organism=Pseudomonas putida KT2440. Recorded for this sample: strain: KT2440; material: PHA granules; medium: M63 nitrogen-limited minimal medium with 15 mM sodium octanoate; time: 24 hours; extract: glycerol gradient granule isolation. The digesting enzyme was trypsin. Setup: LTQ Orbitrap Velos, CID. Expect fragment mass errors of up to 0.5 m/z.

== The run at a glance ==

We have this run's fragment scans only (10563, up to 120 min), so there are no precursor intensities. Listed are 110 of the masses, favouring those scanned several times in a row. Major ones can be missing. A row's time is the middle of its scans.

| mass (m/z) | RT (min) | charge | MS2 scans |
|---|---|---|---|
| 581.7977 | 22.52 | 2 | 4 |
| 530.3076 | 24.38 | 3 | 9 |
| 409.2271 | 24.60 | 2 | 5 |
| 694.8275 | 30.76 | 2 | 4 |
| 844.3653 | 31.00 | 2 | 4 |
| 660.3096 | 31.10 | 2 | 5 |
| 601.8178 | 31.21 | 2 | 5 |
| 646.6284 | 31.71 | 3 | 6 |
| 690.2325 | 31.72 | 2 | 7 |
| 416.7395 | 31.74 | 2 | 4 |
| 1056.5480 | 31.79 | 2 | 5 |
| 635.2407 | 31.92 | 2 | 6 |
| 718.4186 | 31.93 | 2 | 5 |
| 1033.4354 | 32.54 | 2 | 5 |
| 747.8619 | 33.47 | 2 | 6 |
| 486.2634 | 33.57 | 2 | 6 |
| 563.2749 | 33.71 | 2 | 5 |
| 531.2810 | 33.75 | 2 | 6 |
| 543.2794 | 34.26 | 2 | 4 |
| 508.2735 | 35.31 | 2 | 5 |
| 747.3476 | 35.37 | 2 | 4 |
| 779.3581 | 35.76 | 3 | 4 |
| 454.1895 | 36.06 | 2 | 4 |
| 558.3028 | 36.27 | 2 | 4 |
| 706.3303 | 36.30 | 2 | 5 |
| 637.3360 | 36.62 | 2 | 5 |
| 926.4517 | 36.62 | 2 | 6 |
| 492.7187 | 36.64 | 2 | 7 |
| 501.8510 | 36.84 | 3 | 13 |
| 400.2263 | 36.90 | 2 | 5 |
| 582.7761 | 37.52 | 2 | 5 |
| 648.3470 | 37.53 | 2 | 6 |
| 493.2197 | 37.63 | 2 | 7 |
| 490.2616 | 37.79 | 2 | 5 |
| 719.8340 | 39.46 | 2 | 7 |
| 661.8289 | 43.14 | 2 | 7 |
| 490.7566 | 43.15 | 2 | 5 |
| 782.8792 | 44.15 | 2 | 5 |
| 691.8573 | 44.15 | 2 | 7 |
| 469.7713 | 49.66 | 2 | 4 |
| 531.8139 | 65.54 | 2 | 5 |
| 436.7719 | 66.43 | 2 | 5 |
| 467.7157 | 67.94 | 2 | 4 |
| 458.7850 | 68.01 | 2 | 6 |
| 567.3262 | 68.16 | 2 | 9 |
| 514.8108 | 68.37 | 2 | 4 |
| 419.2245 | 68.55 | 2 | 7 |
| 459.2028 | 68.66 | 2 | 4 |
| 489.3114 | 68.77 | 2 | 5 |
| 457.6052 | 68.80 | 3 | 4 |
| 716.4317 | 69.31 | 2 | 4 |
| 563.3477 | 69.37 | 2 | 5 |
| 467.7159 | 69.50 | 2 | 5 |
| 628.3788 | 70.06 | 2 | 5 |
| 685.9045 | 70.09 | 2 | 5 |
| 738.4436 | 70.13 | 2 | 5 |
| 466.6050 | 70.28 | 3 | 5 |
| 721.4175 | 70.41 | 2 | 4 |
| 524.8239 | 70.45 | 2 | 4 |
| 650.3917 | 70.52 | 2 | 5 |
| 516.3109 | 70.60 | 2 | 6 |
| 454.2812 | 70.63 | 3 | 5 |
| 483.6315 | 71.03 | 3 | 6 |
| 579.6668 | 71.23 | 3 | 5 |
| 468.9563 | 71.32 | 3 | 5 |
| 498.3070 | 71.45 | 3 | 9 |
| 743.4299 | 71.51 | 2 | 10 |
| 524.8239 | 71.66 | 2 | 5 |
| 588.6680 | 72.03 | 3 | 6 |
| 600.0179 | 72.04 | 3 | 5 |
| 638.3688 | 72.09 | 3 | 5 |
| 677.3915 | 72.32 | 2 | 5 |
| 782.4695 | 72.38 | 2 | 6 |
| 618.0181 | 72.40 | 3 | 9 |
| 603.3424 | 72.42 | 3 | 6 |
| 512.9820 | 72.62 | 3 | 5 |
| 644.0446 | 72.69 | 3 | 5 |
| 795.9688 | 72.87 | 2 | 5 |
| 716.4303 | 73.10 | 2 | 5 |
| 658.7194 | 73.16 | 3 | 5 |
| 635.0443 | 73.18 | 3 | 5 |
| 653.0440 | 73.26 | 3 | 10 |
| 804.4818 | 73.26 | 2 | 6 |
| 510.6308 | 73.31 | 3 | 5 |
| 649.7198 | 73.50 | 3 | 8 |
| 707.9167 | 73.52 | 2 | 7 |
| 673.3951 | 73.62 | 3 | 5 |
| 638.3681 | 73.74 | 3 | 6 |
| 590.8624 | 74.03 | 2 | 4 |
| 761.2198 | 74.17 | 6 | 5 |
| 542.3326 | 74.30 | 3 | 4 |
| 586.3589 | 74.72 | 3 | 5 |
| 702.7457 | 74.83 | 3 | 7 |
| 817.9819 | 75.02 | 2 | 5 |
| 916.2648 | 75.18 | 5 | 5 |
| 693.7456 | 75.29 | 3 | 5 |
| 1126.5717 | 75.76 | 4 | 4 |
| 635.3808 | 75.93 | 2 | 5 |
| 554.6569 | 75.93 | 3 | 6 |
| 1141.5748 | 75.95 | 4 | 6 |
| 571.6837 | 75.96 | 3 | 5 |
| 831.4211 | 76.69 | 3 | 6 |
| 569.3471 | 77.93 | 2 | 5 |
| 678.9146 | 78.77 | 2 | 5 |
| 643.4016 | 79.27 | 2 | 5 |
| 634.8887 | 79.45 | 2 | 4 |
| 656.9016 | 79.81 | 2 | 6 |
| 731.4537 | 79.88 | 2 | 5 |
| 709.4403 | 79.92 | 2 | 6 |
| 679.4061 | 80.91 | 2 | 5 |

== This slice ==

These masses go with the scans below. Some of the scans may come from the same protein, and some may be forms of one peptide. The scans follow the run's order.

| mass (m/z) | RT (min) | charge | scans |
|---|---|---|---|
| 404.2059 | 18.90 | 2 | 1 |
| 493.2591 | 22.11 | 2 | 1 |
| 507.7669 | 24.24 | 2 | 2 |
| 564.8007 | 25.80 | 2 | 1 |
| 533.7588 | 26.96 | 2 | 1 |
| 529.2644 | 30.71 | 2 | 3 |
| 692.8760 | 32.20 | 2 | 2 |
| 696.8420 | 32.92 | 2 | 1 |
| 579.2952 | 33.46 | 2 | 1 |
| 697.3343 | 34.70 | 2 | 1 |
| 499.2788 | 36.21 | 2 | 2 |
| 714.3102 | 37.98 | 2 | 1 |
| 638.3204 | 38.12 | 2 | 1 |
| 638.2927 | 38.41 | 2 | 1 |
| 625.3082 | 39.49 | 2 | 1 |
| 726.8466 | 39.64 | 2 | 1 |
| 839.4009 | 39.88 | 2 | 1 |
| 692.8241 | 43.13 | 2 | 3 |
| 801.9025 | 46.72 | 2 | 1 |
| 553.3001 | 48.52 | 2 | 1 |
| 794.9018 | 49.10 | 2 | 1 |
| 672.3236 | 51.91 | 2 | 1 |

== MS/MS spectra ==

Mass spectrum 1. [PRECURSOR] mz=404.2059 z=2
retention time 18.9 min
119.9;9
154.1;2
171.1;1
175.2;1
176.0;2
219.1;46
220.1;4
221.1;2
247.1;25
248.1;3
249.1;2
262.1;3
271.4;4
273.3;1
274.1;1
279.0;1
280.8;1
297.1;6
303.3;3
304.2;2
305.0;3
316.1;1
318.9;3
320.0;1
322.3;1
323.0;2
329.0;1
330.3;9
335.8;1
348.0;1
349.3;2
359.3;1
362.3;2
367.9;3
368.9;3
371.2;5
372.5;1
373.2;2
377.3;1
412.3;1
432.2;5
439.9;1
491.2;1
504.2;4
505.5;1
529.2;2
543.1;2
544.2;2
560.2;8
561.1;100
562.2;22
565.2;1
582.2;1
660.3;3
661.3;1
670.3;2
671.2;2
Matched peaks:
  262.1 y2
  504.2 y4
  561.1 y5
  660.3 y6
  247.1 b2
  219.1 a2
  562.2 y5 M+1
  661.3 y6 M+1
Top candidate: FVGNQSR (0.98)
Source protein: Outer membrane copper receptor OprC (oprC, Q88DI7)

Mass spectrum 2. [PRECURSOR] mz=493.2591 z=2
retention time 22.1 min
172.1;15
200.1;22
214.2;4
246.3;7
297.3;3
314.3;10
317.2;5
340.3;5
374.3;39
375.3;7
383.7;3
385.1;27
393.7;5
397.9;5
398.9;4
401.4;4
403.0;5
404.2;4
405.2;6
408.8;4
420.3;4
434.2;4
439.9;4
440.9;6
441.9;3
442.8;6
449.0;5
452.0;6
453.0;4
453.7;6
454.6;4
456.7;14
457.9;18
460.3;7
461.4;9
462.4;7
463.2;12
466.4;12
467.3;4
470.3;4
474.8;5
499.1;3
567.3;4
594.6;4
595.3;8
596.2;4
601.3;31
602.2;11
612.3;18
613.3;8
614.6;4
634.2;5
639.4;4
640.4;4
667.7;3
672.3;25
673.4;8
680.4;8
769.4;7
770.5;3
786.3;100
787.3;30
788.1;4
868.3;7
Matched peaks:
  246.3 y2
  317.2 y3
  374.3 y4
  601.3 y6
  672.3 y7
  786.3 y8
  200.1 b2
  314.3 b3
  385.1 b4
  499.1 b5
  612.3 b6
  470.3 y5-NH3
  769.4 y8-NH3
  595.3 b6-NH3
  172.1 a2
  375.3 y4 M+1
  596.2 b6-NH3 M+1
  602.2 y6 M+1
  613.3 b6 M+1
  673.4 y7 M+1
  770.5 y8-NH3 M+1
  787.3 y8 M+1
Top candidate: [Carbamidomethyl]-AANANIGAAR (0.65); alternatively other (0.35)
Source protein: Probable efflux pump outer membrane protein TtgC (ttgC, Q88N32) (or a close relative), if the peptide is right

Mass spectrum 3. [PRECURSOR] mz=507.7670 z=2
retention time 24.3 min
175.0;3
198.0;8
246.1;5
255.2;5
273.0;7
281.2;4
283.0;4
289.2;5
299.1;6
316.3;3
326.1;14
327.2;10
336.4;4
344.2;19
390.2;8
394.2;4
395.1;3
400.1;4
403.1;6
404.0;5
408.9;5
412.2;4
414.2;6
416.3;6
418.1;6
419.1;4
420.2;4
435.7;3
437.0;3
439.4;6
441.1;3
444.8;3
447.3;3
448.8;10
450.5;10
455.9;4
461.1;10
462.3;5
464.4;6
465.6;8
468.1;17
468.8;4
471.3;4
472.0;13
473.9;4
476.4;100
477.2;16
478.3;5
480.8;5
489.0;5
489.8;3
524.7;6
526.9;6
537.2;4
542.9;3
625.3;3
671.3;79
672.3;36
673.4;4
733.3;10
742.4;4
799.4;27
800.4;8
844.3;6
Matched peaks:
  175.0 y1
  289.2 y2
  390.2 y3
  461.1 y4
  671.3 y6
  742.4 y7
  799.4 y8
  273.0 b3
  344.2 b4
  441.1 b5
  625.3 b7
  198.0 b2-H2O
  326.1 b4-H2O
  672.3 y6 M+1
  800.4 y8 M+1
Top candidate: [Carbamidomethyl]-GTGAPIATNR (0.70); alternatively other (0.30)
Source protein: Outer membrane protein assembly factor BamB (bamB, Q88PJ4), if the peptide is right

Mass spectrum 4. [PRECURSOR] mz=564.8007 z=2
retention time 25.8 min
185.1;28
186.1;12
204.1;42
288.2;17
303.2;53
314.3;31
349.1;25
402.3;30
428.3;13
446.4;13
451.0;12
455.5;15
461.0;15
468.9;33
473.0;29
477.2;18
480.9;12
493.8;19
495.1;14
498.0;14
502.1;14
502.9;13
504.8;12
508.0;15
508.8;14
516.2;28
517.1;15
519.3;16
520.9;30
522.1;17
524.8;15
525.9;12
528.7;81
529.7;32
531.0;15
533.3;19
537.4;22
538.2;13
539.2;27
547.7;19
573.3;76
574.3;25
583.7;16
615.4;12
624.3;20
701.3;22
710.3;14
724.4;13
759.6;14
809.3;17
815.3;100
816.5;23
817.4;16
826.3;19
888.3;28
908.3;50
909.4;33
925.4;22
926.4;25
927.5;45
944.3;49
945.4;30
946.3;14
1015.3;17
Matched peaks:
  204.1 y2
  303.2 y3
  402.3 y4
  516.2 y5
  573.3 y6
  701.3 y7
  815.3 y8
  944.3 y9
  473.0 y9²⁺
  1015.3 y10
  185.1 b2
  314.3 b3
  428.3 b4
  826.3 b8
  925.4 b9
  926.4 y9-H2O
  538.2 b5-H2O
  539.2 b5-NH3
  710.3 b7-NH3
  809.3 b8-NH3
  574.3 y6 M+1
  816.5 y8 M+1
  945.4 y9 M+1
Top candidate: IAENQGNVVGK (0.99)
Source protein: Outer membrane copper receptor OprC (oprC, Q88DI7)

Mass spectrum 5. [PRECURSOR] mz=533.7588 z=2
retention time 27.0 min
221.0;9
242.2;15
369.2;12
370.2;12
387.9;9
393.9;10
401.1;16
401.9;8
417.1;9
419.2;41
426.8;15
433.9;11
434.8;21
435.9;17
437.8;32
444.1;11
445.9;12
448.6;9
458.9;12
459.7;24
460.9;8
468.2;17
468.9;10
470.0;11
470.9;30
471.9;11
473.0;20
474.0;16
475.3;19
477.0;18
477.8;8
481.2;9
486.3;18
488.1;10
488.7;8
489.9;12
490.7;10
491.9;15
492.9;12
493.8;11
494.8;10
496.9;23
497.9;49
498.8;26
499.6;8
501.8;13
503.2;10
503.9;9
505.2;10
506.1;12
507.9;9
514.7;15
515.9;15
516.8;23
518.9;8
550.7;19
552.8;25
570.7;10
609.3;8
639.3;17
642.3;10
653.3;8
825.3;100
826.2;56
Matched peaks:
  639.3 y6
  825.3 y8
  242.2 b2
  826.2 y8 M+1
Top candidate: IQGEFNSSGK (0.90)
Source protein: Catalase-peroxidase (katG, Q88GQ0)

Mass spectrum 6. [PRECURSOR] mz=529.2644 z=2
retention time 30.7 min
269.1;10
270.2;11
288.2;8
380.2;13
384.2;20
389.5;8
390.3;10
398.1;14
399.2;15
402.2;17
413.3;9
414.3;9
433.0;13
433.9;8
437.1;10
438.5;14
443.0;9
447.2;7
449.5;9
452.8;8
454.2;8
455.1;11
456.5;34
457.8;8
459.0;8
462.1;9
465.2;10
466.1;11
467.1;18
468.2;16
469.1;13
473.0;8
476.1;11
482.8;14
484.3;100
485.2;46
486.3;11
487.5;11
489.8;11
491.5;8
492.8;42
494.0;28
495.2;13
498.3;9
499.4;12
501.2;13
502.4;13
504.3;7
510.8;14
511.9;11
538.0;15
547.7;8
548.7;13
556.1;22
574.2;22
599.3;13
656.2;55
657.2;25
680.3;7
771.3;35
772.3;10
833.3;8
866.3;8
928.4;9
Matched peaks:
  288.2 y2
  484.3 y4
  599.3 y5
  656.2 y6
  771.3 y7
  465.2 y9²⁺
  402.2 b5
  574.2 b7
  269.1 b4-H2O
  384.2 b5-H2O
  556.1 b7-H2O
  866.3 b10-NH3
  657.2 y6 M+1
  772.3 y7 M+1
Top candidate: AGGTN[Deamidated]GDPVLR (0.99)
Source protein: Outer membrane copper receptor OprC (oprC, Q88DI7)

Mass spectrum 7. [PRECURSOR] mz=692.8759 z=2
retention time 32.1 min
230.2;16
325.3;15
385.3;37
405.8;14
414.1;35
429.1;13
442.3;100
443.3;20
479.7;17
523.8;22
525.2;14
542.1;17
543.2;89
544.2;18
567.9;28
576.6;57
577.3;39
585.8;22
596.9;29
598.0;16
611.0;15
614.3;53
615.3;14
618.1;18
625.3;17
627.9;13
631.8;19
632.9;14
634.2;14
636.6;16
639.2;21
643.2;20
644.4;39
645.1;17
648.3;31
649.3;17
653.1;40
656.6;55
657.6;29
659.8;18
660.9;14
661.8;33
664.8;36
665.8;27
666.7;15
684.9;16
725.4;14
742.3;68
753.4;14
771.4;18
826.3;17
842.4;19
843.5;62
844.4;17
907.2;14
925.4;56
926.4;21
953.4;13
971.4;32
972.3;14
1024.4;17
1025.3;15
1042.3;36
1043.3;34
Matched peaks:
  385.3 y3
  442.3 y4
  543.2 y5
  614.3 y6
  742.3 y7
  843.5 y8
  971.4 y9
  1042.3 y10
  585.8 y11²⁺
  414.1 b4
  542.1 b5
  643.2 b6
  771.4 b7
  842.4 b8
  826.3 y8-NH3
  953.4 y9-H2O
  625.3 b6-H2O
  753.4 b7-H2O
  925.4 b9-H2O
  525.2 b5-NH3 or y5-H2O
  443.3 y4 M+1
  544.2 y5 M+1
  615.3 y6 M+1
  844.4 y8 M+1
  972.3 y9 M+1
Top candidate: ITQAQTQATGPLR (0.99)
Source protein: Lipoprotein (PP_0512, Q88QI1)

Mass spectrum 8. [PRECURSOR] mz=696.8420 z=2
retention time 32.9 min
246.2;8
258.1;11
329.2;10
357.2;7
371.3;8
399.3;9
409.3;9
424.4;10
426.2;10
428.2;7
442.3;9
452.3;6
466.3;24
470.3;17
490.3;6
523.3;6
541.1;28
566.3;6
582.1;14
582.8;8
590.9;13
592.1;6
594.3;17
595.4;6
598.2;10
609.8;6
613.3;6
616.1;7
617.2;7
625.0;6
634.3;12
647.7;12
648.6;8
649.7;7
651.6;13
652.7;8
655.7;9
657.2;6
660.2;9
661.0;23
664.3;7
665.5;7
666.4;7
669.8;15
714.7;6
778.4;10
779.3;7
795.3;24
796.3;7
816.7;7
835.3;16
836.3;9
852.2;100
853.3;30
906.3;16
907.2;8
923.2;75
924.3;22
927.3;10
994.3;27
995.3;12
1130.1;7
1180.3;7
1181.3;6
Matched peaks:
  246.2 y2
  409.3 y3
  466.3 y4
  594.3 y5
  795.3 y7
  852.2 y8
  923.2 y9
  994.3 y10
  1180.3 y12
  590.9 y12²⁺
  399.3 b4
  470.3 b5
  541.1 b6
  598.2 b7
  927.3 b10
  664.3 y6-NH3
  835.3 y8-NH3
  906.3 y9-NH3
  452.3 b5-H2O
  523.3 b6-H2O
  371.3 a4
  442.3 a5
  595.4 y5 M+1
  796.3 y7 M+1
  836.3 y8-NH3 M+1
  853.3 y8 M+1
  907.2 y9-NH3 M+1
  924.3 y9 M+1
  995.3 y10 M+1
Top candidate: VLDAAAGNSQGYAR (0.99)
Source protein: Outer membrane copper receptor OprC (oprC, Q88DI7)

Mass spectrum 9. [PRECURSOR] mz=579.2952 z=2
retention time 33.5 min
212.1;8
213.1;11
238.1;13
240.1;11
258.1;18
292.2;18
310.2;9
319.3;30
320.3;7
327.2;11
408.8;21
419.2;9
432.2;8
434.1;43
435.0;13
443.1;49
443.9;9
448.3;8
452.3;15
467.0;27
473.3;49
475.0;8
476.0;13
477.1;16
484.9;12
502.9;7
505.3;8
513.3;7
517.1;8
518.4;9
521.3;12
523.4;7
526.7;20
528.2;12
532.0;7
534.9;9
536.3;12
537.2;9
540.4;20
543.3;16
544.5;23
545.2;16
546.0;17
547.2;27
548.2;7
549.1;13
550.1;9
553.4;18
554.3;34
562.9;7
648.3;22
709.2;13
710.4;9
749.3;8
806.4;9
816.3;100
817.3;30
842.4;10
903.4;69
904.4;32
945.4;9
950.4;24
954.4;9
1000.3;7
Matched peaks: -
Top candidate: no peptide assigned

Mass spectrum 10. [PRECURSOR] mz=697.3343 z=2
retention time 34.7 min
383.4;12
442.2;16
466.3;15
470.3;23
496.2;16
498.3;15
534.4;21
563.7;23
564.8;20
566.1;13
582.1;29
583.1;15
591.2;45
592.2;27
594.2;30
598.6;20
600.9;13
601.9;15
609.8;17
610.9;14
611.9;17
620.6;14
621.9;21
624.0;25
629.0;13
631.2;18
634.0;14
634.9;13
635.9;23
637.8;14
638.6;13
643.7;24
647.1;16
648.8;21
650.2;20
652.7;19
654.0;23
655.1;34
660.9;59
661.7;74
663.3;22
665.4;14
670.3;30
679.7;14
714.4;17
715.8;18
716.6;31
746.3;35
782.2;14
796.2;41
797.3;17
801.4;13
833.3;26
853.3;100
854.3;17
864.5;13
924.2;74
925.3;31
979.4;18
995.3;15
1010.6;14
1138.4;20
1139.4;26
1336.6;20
Relative to scan 8, the neutral mass is about 0.98 Da heavier. The peaks in common include that scan's b5, y4, y5 and y12²⁺.
Matched peaks:
  466.3 y4
  594.2 y5
  796.2 y7
  853.3 y8
  924.2 y9
  995.3 y10
  498.3 y10²⁺
  591.2 y12²⁺
  470.3 b5
  663.3 y6-H2O
  782.2 b9-H2O
  442.2 a5
  797.3 y7 M+1
  854.3 y8 M+1
  925.3 y9 M+1
Top candidate: VLDAAAGN[Deamidated]SQGYAR (0.90); alternatively VLDAAAGNSQ[Deamidated]GYAR (0.05)
The fragments leave the site open.
Source protein: Outer membrane copper receptor OprC (oprC, Q88DI7)

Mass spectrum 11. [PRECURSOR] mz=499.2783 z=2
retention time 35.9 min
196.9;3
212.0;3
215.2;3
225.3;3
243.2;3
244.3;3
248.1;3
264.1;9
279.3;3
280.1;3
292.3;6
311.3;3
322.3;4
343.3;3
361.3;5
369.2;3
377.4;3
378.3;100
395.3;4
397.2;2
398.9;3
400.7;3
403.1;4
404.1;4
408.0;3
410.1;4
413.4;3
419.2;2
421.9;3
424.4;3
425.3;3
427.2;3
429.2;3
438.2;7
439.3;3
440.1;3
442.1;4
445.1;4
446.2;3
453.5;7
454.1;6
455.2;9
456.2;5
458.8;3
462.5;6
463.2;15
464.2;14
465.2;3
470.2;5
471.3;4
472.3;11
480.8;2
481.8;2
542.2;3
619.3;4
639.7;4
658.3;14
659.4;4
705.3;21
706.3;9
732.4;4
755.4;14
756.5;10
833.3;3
Matched peaks:
  248.1 y2
  361.3 y3
  658.3 y6
  755.4 y7
  378.3 y7²⁺
  243.2 b2
  343.3 y3-H2O
  472.3 y4-H2O
  322.3 b3-H2O
  419.2 b4-H2O
  619.3 b6-H2O
  732.4 b7-H2O
  215.2 a2
  659.4 y6 M+1
Top candidate: ELPPAELTK (0.95)
Source protein: Outer membrane protein assembly factor BamB (bamB, Q88PJ4)

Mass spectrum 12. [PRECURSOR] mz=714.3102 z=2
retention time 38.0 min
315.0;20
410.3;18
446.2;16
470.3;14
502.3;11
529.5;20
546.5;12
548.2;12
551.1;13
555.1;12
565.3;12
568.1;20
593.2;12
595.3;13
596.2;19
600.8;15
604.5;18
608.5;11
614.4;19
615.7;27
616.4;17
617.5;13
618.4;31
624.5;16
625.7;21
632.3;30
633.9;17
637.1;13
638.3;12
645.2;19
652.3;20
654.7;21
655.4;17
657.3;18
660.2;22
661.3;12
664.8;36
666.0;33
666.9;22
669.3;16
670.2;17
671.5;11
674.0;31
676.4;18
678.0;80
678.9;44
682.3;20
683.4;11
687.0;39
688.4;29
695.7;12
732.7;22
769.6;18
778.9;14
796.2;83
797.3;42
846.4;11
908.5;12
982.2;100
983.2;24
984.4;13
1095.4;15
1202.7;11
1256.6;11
Matched peaks:
  595.3 y5
  796.2 y7
  982.2 y8
  1095.4 y9
  548.2 y9²⁺
  446.2 b5
  632.3 b6
  315.0 b4-H2O
  797.3 y7 M+1
  983.2 y8 M+1
Top candidate: SSSALWSNDSM[Oxidation]AR (0.90)
Source protein: Outer membrane protein assembly factor BamB (bamB, Q88PJ4)

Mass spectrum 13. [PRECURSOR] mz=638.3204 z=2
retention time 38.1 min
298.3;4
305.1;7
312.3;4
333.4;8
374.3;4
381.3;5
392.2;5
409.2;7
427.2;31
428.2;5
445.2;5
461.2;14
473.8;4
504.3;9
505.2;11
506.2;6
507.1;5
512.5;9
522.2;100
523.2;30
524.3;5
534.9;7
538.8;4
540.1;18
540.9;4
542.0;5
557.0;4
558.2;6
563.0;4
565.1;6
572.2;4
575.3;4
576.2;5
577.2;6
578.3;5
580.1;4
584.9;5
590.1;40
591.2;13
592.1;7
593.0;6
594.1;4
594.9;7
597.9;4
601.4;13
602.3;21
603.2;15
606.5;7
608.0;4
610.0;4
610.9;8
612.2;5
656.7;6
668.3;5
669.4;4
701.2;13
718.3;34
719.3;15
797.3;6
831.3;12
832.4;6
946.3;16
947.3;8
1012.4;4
Matched peaks:
  333.4 y3
  461.2 y4
  590.1 y5
  718.3 y6
  831.3 y7
  946.3 y8
  445.2 b4
  558.2 b5
  572.2 y5-H2O
  701.2 y6-NH3
  427.2 b4-H2O
  540.1 b5-H2O
  668.3 b6-H2O
  797.3 b7-H2O
  1012.4 b9-H2O
  428.2 b4-H2O M+1
  591.2 y5 M+1
  719.3 y6 M+1
  832.4 y7 M+1
  947.3 y8 M+1
Top candidate: ESLDLQEQSVK (0.99)
Source protein: Efflux transporter (PP_0179, Q88RF1)

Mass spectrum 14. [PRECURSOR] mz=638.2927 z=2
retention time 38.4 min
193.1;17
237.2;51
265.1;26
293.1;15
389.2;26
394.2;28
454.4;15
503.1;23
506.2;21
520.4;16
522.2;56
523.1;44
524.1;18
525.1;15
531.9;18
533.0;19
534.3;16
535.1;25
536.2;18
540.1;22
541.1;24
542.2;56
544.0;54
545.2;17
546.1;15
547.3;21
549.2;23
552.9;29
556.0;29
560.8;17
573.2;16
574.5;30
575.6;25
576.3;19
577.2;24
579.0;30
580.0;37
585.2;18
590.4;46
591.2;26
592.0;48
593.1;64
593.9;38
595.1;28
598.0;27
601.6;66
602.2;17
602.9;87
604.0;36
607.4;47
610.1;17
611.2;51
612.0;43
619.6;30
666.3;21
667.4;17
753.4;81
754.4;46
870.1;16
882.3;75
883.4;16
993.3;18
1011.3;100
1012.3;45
Matched peaks:
  389.2 y3
  503.1 y4
  666.3 y5
  753.4 y6
  882.3 y7
  1011.3 y8
  265.1 b2
  394.2 b3
  610.1 b5
  237.2 a2
  506.2 y8²⁺ or b4-NH3
  754.4 y6 M+1
  883.4 y7 M+1
  1012.3 y8 M+1
Top candidate: TYEESYNLTR (0.99)
Source protein: Probable efflux pump outer membrane protein TtgC (ttgC, Q88N32)

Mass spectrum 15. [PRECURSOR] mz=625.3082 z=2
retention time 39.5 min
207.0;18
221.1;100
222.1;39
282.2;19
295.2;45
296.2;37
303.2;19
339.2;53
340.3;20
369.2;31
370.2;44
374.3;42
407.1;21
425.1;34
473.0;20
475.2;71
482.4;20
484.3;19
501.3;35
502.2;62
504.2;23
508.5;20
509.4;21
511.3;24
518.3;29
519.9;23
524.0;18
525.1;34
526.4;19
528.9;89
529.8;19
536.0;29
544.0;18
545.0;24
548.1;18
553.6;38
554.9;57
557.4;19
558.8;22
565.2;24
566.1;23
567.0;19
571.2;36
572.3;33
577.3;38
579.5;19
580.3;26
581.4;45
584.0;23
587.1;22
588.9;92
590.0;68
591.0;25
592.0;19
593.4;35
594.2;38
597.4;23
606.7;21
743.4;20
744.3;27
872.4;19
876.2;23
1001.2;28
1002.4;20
Matched peaks:
  303.2 y2
  374.3 y3
  502.2 y4
  743.4 y6
  872.4 y7
  501.3 y8²⁺
  876.2 b7
  484.3 y4-H2O
  221.1 a2
Top candidate: TFEEQLQAQR (0.90)
Source protein: Probable efflux pump outer membrane protein TtgC (ttgC, Q88N32)

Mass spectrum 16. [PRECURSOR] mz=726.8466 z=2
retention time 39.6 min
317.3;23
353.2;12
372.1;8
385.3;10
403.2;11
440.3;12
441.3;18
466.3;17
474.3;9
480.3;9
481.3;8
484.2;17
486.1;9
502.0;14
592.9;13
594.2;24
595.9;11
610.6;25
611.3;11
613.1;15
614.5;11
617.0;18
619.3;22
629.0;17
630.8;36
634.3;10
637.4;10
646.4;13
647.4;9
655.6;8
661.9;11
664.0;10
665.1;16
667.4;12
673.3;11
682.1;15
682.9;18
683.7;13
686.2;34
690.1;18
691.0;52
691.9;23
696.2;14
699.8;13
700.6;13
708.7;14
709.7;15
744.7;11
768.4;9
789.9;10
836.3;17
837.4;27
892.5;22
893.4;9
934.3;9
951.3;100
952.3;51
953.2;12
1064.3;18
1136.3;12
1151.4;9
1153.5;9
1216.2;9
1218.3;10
Matched peaks:
  317.3 y3
  480.3 y4
  594.2 y5
  836.3 y7
  951.3 y8
  1064.3 y9
  1151.4 y10
  502.0 b5
  617.0 b6
  1136.3 b10
  934.3 y8-NH3
  484.2 b5-H2O
  952.3 y8 M+1
Top candidate: VDSSIDNQNYLGK (0.99)
Source protein: Uncharacterized protein (PP_1959, Q88LH3)

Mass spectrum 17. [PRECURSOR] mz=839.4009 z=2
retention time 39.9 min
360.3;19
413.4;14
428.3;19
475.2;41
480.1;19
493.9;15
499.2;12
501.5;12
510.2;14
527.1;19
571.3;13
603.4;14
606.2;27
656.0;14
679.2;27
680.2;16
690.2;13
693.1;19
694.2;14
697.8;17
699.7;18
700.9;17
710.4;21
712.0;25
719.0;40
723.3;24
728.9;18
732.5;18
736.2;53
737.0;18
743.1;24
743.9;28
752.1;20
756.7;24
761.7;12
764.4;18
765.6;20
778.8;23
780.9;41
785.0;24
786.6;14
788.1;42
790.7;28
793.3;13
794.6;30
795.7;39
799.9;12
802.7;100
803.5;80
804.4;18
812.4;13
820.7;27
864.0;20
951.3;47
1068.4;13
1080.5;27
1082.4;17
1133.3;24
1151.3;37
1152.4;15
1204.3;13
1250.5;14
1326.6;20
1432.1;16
Matched peaks:
  360.3 y4
  475.2 y5
  679.2 y7
  736.2 y8
  951.3 y10
  1080.5 y11
  1151.3 y12
  1250.5 y13
  428.3 b4
  527.1 b5
  510.2 b5-NH3
  710.4 b7-NH3
  499.2 a5
  1152.4 y12 M+1
Top candidate: AQVEVAESQGGFN[Deamidated]GGVK (0.95)
Source protein: Efflux transporter (PP_0179, Q88RF1)

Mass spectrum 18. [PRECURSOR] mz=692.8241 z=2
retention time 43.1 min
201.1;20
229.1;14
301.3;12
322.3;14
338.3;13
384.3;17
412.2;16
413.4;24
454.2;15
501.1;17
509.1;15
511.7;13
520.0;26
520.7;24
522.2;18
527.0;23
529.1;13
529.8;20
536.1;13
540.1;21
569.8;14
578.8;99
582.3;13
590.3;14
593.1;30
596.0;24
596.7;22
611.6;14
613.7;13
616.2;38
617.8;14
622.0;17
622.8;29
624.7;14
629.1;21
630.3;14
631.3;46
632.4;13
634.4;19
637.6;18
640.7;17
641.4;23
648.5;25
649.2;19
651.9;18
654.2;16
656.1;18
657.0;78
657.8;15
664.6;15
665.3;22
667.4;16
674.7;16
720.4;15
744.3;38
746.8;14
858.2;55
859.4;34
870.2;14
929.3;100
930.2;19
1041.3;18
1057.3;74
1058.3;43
Matched peaks:
  501.1 y3
  616.2 y4
  744.3 y5
  858.2 y6
  929.3 y7
  1057.3 y8
  529.1 y8²⁺
  578.8 y9²⁺
  229.1 b2
  527.0 b5
  641.4 b6
  509.1 b5-H2O
  201.1 a2
  930.2 y7 M+1
  1058.3 y8 M+1
Top candidate: DLVQANQDYYR (0.99)
Source protein: Probable efflux pump outer membrane protein TtgC (ttgC, Q88N32)

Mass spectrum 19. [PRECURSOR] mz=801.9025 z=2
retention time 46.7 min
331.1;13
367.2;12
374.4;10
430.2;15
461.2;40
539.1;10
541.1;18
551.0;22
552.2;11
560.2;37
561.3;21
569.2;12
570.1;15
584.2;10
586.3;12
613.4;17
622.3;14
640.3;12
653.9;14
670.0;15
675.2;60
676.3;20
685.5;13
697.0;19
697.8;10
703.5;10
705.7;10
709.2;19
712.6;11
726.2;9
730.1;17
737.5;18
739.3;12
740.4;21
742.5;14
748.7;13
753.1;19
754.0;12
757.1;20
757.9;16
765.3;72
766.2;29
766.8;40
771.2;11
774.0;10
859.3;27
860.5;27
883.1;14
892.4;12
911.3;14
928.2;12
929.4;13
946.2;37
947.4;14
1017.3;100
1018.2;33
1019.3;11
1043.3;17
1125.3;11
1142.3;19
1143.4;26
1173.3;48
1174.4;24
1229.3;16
Matched peaks:
  461.2 y4
  560.2 y5
  675.2 y6
  859.3 y8
  946.2 y9
  1017.3 y10
  1173.3 y12
  331.1 b3
  928.2 b10
  1043.3 b11
  1142.3 b12
  1229.3 b13
  771.2 y7-NH3
  569.2 b6-NH3
  726.2 b8-H2O
  911.3 b10-NH3
  1125.3 b12-NH3
  430.2 b4 or y8²⁺
  676.3 y6 M+1
  947.4 y9 M+1
  1018.2 y10 M+1
  1174.4 y12 M+1
Top candidate: SNEVGVASALDVSQAR (0.99)
Source protein: Probable efflux pump outer membrane protein TtgC (ttgC, Q88N32)

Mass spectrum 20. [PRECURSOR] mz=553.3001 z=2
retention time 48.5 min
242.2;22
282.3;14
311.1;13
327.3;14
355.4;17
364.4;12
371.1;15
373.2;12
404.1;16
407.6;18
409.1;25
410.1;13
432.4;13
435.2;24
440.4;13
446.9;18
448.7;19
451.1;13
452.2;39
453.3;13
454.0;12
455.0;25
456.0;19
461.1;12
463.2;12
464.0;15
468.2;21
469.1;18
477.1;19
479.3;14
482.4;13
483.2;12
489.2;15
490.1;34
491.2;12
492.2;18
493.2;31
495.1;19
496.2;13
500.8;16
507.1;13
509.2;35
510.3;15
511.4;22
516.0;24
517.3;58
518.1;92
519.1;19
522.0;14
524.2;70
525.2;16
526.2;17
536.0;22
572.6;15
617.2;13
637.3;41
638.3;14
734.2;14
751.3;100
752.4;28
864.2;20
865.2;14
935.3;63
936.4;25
Matched peaks:
  409.1 y3
  524.2 y4
  637.3 y5
  751.3 y6
  864.2 y7
  935.3 y8
  242.2 b3
  452.2 b5-NH3
  453.3 b5-NH3 M+1
  525.2 y4 M+1
  638.3 y5 M+1
  752.4 y6 M+1
  865.2 y7 M+1
  936.4 y8 M+1
Top candidate: VAALNLDAYR (0.99)
Source protein: Probable efflux pump outer membrane protein TtgC (ttgC, Q88N32)

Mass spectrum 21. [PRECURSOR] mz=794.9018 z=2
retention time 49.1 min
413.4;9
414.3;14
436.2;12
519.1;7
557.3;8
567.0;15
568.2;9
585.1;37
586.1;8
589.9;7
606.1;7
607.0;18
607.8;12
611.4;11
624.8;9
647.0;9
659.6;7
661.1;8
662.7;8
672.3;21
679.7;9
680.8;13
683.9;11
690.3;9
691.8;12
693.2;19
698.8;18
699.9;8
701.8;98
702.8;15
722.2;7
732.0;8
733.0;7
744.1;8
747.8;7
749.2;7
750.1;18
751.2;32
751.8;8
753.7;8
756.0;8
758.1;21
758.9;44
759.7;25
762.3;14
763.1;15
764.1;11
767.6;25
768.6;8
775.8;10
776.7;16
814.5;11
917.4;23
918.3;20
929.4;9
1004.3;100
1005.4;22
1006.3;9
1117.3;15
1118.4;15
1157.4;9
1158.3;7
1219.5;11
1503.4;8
Matched peaks:
  917.4 y8
  1004.3 y9
  1117.3 y10
  701.8 y13²⁺
  585.1 b6
  672.3 b7
  929.4 b9
  1157.4 b11
  567.0 b6-H2O
  557.3 a6
  586.1 b6 M+1
  1005.4 y9 M+1
  1158.3 b11 M+1
Top candidate: ADPSTISEQDIATLK (0.99)
Source protein: Catalase-peroxidase (katG, Q88GQ0)

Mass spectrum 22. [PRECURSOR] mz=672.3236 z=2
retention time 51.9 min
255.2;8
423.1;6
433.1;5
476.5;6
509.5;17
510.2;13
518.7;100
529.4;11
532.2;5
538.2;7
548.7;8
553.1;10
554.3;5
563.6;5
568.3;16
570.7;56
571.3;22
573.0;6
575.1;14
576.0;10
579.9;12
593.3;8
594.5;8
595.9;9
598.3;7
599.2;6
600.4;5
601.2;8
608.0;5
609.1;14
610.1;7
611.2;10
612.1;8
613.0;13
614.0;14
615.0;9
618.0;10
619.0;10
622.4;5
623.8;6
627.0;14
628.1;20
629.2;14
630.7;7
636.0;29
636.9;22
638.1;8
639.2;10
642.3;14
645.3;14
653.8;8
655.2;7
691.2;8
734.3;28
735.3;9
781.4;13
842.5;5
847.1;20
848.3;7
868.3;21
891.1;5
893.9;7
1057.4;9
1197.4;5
Matched peaks:
  423.1 y3
  538.2 y4
  609.1 y5
  781.4 y7
  868.3 y8
  518.7 y10²⁺
  568.3 y11²⁺
  1197.4 b12
  610.1 y5 M+1
Top candidate: [Gln->pyro-Glu]-QPVPASDGADYLK (0.99)
Source protein: Outer membrane copper receptor OprC (oprC, Q88DI7)

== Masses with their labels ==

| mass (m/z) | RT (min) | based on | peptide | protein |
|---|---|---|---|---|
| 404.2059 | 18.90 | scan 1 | FVGNQSR | oprC |
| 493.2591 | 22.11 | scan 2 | [Carbamidomethyl]-AANANIGAAR (uncertain) | ttgC (or a close relative), if the peptide is right |
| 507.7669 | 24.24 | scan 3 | [Carbamidomethyl]-GTGAPIATNR (uncertain) | bamB, if the peptide is right |
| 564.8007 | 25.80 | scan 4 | IAENQGNVVGK | oprC |
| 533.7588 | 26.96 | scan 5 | IQGEFNSSGK | katG |
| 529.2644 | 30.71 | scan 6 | AGGTN[Deamidated]GDPVLR | oprC |
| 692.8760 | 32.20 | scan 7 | ITQAQTQATGPLR | Lipoprotein (Q88QI1) |
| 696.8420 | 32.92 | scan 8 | VLDAAAGNSQGYAR | oprC |
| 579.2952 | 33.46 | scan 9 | not assigned | - |
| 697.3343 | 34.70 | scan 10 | VLDAAAGN[Deamidated]SQGYAR (site uncertain) | oprC |
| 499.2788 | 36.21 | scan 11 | ELPPAELTK | bamB |
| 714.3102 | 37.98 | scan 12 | SSSALWSNDSM[Oxidation]AR | bamB |
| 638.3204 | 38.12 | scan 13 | ESLDLQEQSVK | Efflux transporter (Q88RF1) |
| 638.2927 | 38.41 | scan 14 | TYEESYNLTR | ttgC |
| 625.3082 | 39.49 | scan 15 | TFEEQLQAQR | ttgC |
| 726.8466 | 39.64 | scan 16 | VDSSIDNQNYLGK | Uncharacterized protein (Q88LH3) |
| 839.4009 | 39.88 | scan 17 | AQVEVAESQGGFN[Deamidated]GGVK | Efflux transporter (Q88RF1) |
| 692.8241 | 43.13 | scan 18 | DLVQANQDYYR | ttgC |
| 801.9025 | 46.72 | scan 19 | SNEVGVASALDVSQAR | ttgC |
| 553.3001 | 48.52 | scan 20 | VAALNLDAYR | ttgC |
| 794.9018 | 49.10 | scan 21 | ADPSTISEQDIATLK | katG |
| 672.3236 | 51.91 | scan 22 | [Gln->pyro-Glu]-QPVPASDGADYLK | oprC |

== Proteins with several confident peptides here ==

- Scans 1, 4, 6, 8, 10 and 22: 5 peptides of Outer membrane copper receptor OprC (oprC, Q88DI7). These scans cover residues 70-82, 92-102, 192-212 and 604-614 of its 688 residues.
- Scans 5 and 21: 2 peptides of Catalase-peroxidase (katG, Q88GQ0). These scans cover residues 461-475 and 537-546 of its 751 residues.
- Scans 11 and 12: 2 peptides of Outer membrane protein assembly factor BamB (bamB, Q88PJ4). These scans cover residues 26-34 and 299-311 of its 380 residues. Scan 3 may belong here too.
- Scans 13 and 17: 2 peptides of Efflux transporter (PP_0179, Q88RF1). These scans cover residues 91-107 and 196-206 of its 472 residues.
- Scans 14, 15, 18, 19 and 20: 5 peptides of Probable efflux pump outer membrane protein TtgC (ttgC, Q88N32). These scans cover residues 81-90, 200-209, 211-226 and 394-414 of its 484 residues. Scan 2 may belong here too.